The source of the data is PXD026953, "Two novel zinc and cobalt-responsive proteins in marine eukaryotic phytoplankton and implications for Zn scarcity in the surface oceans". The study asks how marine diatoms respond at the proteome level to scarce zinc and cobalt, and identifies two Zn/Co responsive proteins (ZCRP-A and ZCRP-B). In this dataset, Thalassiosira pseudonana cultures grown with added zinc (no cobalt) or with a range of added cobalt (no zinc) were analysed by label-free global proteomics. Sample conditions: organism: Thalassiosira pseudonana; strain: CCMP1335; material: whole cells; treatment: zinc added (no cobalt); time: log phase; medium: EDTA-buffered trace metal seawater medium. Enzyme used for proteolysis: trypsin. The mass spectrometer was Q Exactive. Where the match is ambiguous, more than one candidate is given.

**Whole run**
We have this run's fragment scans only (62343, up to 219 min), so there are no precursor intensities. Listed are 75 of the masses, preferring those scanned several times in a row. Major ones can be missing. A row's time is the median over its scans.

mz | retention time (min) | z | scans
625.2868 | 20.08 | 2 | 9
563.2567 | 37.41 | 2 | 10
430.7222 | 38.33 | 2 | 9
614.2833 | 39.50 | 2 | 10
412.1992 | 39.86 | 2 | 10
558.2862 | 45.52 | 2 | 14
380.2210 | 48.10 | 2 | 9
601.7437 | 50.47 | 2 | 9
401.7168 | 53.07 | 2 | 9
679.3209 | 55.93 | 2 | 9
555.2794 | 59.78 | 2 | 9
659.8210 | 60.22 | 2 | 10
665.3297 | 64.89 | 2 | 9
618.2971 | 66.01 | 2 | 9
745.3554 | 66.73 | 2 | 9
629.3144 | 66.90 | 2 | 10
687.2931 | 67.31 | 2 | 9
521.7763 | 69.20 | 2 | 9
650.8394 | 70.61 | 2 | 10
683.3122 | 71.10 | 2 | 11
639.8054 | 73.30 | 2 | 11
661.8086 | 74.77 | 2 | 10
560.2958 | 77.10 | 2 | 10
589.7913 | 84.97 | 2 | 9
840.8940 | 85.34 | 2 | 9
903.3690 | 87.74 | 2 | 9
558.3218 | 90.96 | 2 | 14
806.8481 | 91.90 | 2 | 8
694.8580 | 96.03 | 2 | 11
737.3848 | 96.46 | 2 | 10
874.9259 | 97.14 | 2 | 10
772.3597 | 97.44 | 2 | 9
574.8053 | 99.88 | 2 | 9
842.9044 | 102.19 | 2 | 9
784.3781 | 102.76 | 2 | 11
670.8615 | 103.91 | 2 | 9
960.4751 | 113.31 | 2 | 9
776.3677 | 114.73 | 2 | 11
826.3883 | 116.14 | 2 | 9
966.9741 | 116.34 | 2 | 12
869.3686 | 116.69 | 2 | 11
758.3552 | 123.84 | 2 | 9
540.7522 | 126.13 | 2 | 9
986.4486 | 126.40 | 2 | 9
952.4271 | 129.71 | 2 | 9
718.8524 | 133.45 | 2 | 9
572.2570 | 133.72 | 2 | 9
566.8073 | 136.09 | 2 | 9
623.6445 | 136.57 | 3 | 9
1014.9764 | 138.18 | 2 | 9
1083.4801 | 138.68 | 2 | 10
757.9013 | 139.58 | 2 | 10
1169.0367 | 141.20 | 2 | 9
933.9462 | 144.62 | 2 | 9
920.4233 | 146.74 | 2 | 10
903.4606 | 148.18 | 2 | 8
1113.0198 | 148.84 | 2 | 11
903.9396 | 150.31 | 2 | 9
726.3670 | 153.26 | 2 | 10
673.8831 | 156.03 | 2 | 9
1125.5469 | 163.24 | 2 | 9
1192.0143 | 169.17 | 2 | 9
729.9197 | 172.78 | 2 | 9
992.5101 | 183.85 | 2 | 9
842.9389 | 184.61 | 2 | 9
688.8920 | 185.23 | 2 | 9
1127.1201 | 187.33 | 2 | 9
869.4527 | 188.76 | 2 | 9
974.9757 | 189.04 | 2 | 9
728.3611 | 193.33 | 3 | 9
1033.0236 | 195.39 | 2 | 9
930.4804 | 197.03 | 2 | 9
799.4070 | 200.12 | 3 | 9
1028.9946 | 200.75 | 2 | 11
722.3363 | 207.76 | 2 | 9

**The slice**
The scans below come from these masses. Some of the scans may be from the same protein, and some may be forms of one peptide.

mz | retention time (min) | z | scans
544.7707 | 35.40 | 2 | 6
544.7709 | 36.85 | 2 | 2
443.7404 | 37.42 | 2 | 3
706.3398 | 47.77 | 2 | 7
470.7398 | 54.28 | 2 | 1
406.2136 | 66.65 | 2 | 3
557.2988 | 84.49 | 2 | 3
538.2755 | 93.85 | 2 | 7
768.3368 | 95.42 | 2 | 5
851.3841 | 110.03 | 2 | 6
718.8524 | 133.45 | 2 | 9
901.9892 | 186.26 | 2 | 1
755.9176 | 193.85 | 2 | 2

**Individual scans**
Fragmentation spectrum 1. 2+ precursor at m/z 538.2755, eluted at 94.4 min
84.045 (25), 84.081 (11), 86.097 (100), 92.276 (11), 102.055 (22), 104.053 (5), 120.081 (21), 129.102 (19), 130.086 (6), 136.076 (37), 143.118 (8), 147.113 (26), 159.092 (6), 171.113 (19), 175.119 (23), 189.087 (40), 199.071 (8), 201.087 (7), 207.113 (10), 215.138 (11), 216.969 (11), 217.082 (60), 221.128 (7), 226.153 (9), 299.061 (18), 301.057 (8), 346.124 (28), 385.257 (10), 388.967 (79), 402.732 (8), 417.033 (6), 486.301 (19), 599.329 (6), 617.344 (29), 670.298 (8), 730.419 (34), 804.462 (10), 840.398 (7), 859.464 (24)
What each peak is: y1 = 175.12 | y3 = 385.26 | y4 = 486.30 | y5 = 617.34 | y6 = 730.42 | y7 = 859.46 | b2 = 217.08 | b3 = 346.12 | y5-H2O = 599.33 | b2-H2O = 199.07 | a2 = 189.09 | imm. E-H2O = 84.05 | imm. L/I = 86.10 | imm. E = 102.06 | imm. M = 104.05
Best candidate: SEELMTPLR
Match probability: 95%
Source protein: phosphoenolpyruvate carboxylase (PEPC1, W8VKT0, Thalassiosira pseudonana)

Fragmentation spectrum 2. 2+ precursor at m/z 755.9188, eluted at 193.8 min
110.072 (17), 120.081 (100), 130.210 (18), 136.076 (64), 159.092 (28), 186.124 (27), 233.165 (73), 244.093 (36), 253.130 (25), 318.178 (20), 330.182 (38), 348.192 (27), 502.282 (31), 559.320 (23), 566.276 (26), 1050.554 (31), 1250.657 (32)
What each peak is: y3 = 318.18 | y6 = 559.32 | y10 = 1050.55 | b3 = 348.19 | y2-H2O = 186.12 | b3-H2O = 330.18 | a2 = 233.17 | imm. F = 120.08 | imm. Y = 136.08
Best candidate: LFSITNYLGAINGK
Match probability: 90%
Source protein: phosphoenolpyruvate carboxylase (PEPC1, W8VKT0, Thalassiosira pseudonana)

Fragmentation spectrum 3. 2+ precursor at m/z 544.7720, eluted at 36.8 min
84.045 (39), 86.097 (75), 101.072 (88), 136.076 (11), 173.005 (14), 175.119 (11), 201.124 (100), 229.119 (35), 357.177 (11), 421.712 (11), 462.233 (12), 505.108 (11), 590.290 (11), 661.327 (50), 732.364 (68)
What each peak is: y1 = 175.12 | y4 = 462.23 | y5 = 590.29 | y6 = 661.33 | y7 = 732.36 | b2 = 229.12 | b3 = 357.18 | y8-H2O(2+) = 421.71 | a2 = 201.12 | imm. E-H2O = 84.05 | imm. L/I = 86.10 | imm. Q = 101.07
Best candidate: DLQAAQESAR
Match probability: 99%
Source protein: TNase-like domain-containing protein (THAPSDRAFT_20637, B8BT62, Thalassiosira pseudonana)

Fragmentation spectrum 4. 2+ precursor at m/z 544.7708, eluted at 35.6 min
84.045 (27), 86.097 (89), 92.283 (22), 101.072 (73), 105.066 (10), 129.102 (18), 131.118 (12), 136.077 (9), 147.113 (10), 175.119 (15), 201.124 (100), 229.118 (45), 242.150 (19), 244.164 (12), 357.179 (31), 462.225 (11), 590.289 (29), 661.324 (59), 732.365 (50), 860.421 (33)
The same precursor as scan 3. The peaks in common include scan 3's b2, b3, y1, y4, y5, y6 and y7.
What each peak is: y1 = 175.12 | y4 = 462.23 | y5 = 590.29 | y6 = 661.32 | y7 = 732.37 | y8 = 860.42 | b2 = 229.12 | b3 = 357.18 | a2 = 201.12 | int(LQ) = 242.15 | imm. E-H2O = 84.05 | imm. L/I = 86.10 | imm. Q = 101.07
Best candidate: DLQAAQESAR
Match probability: 99%
Source protein: TNase-like domain-containing protein (THAPSDRAFT_20637, B8BT62, Thalassiosira pseudonana)

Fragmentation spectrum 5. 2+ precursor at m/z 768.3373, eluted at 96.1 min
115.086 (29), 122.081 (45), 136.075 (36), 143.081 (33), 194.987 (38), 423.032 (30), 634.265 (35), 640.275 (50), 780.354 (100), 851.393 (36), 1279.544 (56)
What each peak is: y6 = 780.35 | y7 = 851.39 | y11 = 1279.54 | y11(2+) = 640.28 | b2 = 143.08 | a2 = 115.09
Best candidate: AANPDDTAPFEEMK
Match probability: 90%
Source protein: phosphoenolpyruvate carboxylase (PEPC1, W8VKT0, Thalassiosira pseudonana)

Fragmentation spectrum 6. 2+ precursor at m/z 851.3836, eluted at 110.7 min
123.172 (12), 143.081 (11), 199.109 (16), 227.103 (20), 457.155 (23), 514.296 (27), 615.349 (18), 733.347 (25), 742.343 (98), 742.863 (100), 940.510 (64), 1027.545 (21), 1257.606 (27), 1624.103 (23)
What each peak is: y4 = 514.30 | y5 = 615.35 | y8 = 940.51 | y9 = 1027.55 | y11 = 1257.61 | y13(2+) = 742.34 | y13-H2O(2+) = 733.35 | int(TP) = 199.11 | int(PE) = 227.10 | int(PEDD) = 457.16
Best candidate: SMPEDDSPDLTPELR
Match probability: 90%
Source protein: phosphoenolpyruvate carboxylase (PEPC1, W8VKT0, Thalassiosira pseudonana)

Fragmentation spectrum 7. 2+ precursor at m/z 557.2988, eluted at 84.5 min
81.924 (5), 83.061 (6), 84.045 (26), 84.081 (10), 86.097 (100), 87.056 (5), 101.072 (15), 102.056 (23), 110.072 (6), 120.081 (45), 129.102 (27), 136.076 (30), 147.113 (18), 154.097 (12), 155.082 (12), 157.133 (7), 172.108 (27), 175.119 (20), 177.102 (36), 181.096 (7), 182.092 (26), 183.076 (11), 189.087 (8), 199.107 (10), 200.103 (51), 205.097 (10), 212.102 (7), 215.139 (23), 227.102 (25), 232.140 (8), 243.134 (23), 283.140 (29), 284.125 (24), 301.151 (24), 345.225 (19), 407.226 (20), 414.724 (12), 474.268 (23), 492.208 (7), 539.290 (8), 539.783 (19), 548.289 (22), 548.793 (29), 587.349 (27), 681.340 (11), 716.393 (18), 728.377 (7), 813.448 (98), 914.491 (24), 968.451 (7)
What each peak is: y1 = 175.12 | y2 = 232.14 | y3 = 345.23 | y4 = 474.27 | y5 = 587.35 | y6 = 716.39 | y7 = 813.45 | y7(2+) = 407.23 | y8 = 914.49 | b2 = 200.10 | b3 = 301.15 | b2-H2O = 182.09 | b2-NH3 = 183.08 | b3-H2O = 283.14 | b3-NH3 = 284.13 | a1 = 101.07 | a2 = 172.11 | p-H2O(2+) = 548.29 | int(TP-H2O) = 181.10 | int(TP) = 199.11 | int(EL-CO) = 215.14 | int(PE) = 227.10 | int(EL) = 243.13 | imm. E-H2O = 84.05 | imm. L/I = 86.10 | imm. E = 102.06 | p-H2O(2+) iso1 = 548.79
Best candidate: QATPELELGR
Match probability: 99%
Source protein: phosphoenolpyruvate carboxylase (PEPC1, W8VKT0, Thalassiosira pseudonana)

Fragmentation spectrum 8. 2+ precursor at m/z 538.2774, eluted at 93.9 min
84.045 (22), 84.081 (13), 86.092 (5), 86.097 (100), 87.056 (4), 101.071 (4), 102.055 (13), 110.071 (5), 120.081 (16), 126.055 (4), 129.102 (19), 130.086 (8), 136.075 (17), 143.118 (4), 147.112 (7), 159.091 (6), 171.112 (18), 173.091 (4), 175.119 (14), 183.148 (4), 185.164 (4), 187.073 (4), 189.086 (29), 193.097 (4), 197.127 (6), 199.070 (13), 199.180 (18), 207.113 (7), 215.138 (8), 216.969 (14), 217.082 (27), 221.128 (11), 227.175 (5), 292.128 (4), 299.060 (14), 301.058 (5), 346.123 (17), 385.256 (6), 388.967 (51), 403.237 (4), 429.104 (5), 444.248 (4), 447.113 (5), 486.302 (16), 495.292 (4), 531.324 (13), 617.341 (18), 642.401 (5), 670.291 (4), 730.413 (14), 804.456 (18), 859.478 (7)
Same precursor as scan 1. Shared peaks include scan 1's b2, b3, y1, y3, y4, y5 and y7.
What each peak is: y1 = 175.12 | y3 = 385.26 | y4 = 486.30 | y5 = 617.34 | y7 = 859.48 | b2 = 217.08 | b3 = 346.12 | b2-H2O = 199.07 | a2 = 189.09 | imm. E-H2O = 84.05 | imm. L/I = 86.10 | imm. E = 102.06
Best candidate: SEELMTPLR
Match probability: 90%
Source protein: phosphoenolpyruvate carboxylase (PEPC1, W8VKT0, Thalassiosira pseudonana)

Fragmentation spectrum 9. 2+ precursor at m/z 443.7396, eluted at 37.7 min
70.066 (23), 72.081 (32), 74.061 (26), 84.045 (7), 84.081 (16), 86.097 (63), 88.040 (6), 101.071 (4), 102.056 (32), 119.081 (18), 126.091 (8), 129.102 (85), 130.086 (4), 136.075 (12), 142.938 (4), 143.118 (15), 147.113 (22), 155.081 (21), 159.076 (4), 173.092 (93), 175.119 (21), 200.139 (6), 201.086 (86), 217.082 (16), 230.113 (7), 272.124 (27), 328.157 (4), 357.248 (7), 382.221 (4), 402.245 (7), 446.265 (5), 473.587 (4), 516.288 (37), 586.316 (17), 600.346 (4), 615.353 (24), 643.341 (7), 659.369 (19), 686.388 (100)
What each peak is: y1 = 175.12 | y3 = 402.25 | y4 = 516.29 | y5 = 615.35 | y6 = 686.39 | b2 = 201.09 | b3 = 272.12 | a2 = 173.09 | imm. V = 72.08 | imm. E-H2O = 84.05 | imm. L/I = 86.10 | imm. E = 102.06
Best candidate: AEAVNNLR
Match probability: 98%
Source protein: phosphoenolpyruvate carboxylase (PEPC1, W8VKT0, Thalassiosira pseudonana)

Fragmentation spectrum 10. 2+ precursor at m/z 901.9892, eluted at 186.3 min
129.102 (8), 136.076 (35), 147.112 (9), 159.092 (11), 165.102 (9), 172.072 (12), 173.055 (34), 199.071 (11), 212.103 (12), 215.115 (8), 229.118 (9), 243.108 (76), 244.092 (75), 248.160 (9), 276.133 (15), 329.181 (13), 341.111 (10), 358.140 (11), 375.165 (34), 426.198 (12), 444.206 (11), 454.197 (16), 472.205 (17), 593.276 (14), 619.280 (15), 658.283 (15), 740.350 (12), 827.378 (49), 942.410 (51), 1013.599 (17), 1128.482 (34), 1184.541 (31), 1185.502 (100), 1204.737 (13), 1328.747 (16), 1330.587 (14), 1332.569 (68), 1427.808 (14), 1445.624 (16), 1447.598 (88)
What each peak is: y1 = 147.11 | y9 = 1013.60 | y12 = 1328.75 | y13 = 1427.81 | b2 = 212.10 | b3 = 375.17 | y1-H2O = 129.10 | b3-NH3 = 358.14 | b6-H2O = 658.28 | imm. Y = 136.08
Best candidate: NPYVDSINVVQAEILK with an M+1 precursor
Match probability: 90%
Source protein: phosphoenolpyruvate carboxylase (PEPC1, W8VKT0, Thalassiosira pseudonana)

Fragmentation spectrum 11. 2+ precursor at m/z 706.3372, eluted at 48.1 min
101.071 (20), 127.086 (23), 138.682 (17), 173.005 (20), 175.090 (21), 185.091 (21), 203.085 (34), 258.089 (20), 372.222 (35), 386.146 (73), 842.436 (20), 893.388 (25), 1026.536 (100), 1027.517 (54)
What each peak is: y8 = 842.44 | y10 = 1026.54 | b2 = 258.09 | b3 = 386.15 | int(PS) = 185.09 | imm. Q = 101.07
Best candidate: C[Carbamidomethyl]PQPSPNQGALSR
Match probability: 90%
Source protein: TNase-like domain-containing protein (THAPSDRAFT_20637, B8BT62, Thalassiosira pseudonana)

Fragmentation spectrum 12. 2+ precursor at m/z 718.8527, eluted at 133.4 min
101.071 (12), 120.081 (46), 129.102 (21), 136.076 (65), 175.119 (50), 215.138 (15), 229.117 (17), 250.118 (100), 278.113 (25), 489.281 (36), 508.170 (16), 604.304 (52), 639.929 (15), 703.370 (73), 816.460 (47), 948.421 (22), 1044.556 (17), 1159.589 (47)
What each peak is: y1 = 175.12 | y4 = 489.28 | y5 = 604.30 | y6 = 703.37 | y7 = 816.46 | y9 = 1044.56 | y10 = 1159.59 | b2 = 278.11 | b4 = 508.17 | b8 = 948.42 | a2 = 250.12 | int(DL) = 229.12 | imm. Y = 136.08
Best candidate: NYDDLLVDSNLR
Match probability: 99%
Source protein: phosphoenolpyruvate carboxylase (PEPC1, W8VKT0, Thalassiosira pseudonana)

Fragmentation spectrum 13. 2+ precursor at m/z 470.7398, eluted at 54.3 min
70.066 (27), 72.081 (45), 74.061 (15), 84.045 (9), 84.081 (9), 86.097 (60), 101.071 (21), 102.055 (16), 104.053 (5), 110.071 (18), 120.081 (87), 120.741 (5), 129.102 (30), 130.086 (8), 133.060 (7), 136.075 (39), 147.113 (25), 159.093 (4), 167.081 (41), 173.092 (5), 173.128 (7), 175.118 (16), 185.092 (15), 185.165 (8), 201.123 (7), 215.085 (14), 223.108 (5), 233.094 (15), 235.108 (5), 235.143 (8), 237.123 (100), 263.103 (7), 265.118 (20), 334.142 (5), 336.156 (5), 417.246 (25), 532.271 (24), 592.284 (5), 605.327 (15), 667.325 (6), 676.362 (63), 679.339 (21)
What each peak is: y1 = 175.12 | y3 = 417.25 | y5 = 605.33 | y6 = 676.36 | b2 = 265.12 | b3 = 336.16 | a1 = 74.06 | a2 = 237.12 | int(YA) = 235.11 | imm. E-H2O = 84.05 | imm. L/I = 86.10 | imm. E = 102.06 | imm. Y = 136.08
Best candidate: TYASTLER
Match probability: 90%
Source protein: TNase-like domain-containing protein (THAPSDRAFT_20637, B8BT62, Thalassiosira pseudonana)

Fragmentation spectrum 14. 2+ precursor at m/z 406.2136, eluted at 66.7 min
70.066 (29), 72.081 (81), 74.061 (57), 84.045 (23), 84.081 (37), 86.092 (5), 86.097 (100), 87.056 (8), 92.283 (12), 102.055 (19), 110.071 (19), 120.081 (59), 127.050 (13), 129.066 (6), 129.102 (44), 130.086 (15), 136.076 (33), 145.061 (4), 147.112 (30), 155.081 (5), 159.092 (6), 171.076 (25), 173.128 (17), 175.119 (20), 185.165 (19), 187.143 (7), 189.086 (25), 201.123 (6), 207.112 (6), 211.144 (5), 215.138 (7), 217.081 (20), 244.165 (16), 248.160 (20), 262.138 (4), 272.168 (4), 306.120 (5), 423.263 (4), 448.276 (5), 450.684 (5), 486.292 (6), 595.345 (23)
What each peak is: y1 = 147.11 | y2 = 248.16 | y4 = 448.28 | y5 = 595.35 | b2 = 217.08 | y1-H2O = 129.10 | y1-NH3 = 130.09 | a1 = 74.06 | a2 = 189.09 | int(SI-CO) = 173.13 | int(IT-CO) = 187.14 | int(SI) = 201.12 | int(IT) = 215.14 | imm. K-NH3 = 84.08 | imm. L/I = 86.10 | imm. F = 120.08
Best candidate: TDFSITK
Match probability: 90%
Source protein: phosphoenolpyruvate carboxylase (PEPC1, W8VKT0, Thalassiosira pseudonana)

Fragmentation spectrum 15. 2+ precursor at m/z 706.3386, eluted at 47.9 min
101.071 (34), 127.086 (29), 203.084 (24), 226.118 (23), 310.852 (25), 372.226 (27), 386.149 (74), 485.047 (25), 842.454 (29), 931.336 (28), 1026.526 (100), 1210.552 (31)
The same precursor as scan 11 and at about the same time. Shared peaks include that scan's b3, y8 and y10.
What each peak is: y8 = 842.45 | y10 = 1026.53 | b3 = 386.15 | int(PQ) = 226.12 | imm. Q = 101.07
Best candidate: C[Carbamidomethyl]PQPSPNQGALSR
Match probability: 60%
Source protein: TNase-like domain-containing protein (THAPSDRAFT_20637, B8BT62, Thalassiosira pseudonana), if the peptide is right

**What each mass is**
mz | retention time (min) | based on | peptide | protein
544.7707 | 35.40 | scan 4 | DLQAAQESAR | TNase-like domain-containing protein (B8BT62)
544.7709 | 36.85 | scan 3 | DLQAAQESAR | TNase-like domain-containing protein (B8BT62)
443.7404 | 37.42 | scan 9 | AEAVNNLR | PEPC1
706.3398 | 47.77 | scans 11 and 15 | C[Carbamidomethyl]PQPSPNQGALSR | TNase-like domain-containing protein (B8BT62)
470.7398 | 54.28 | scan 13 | TYASTLER | TNase-like domain-containing protein (B8BT62)
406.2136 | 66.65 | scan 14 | TDFSITK | PEPC1
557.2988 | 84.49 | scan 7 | QATPELELGR | PEPC1
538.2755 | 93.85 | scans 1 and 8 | SEELMTPLR | PEPC1
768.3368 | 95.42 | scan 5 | AANPDDTAPFEEMK | PEPC1
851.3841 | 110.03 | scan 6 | SMPEDDSPDLTPELR | PEPC1
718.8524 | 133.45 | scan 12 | NYDDLLVDSNLR | PEPC1
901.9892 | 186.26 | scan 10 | NPYVDSINVVQAEILK with an M+1 precursor | PEPC1
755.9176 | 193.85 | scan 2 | LFSITNYLGAINGK | PEPC1

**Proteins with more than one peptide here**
- Scans 1, 2, 5, 6, 7, 8, 9, 10, 12 and 14: 9 peptides of phosphoenolpyruvate carboxylase (PEPC1, W8VKT0, Thalassiosira pseudonana). These scans cover residues 32-45, 172-179, 372-380, 554-567, 718-727, 807-825, 867-882 and 886-900 of its 925 residues.
- Scans 3, 4, 11 and 13: 3 peptides of TNase-like domain-containing protein (THAPSDRAFT_20637, B8BT62, Thalassiosira pseudonana). These scans cover residues 528-535, 572-584 and 912-921 of its 939 residues. Scan 15 may belong here too.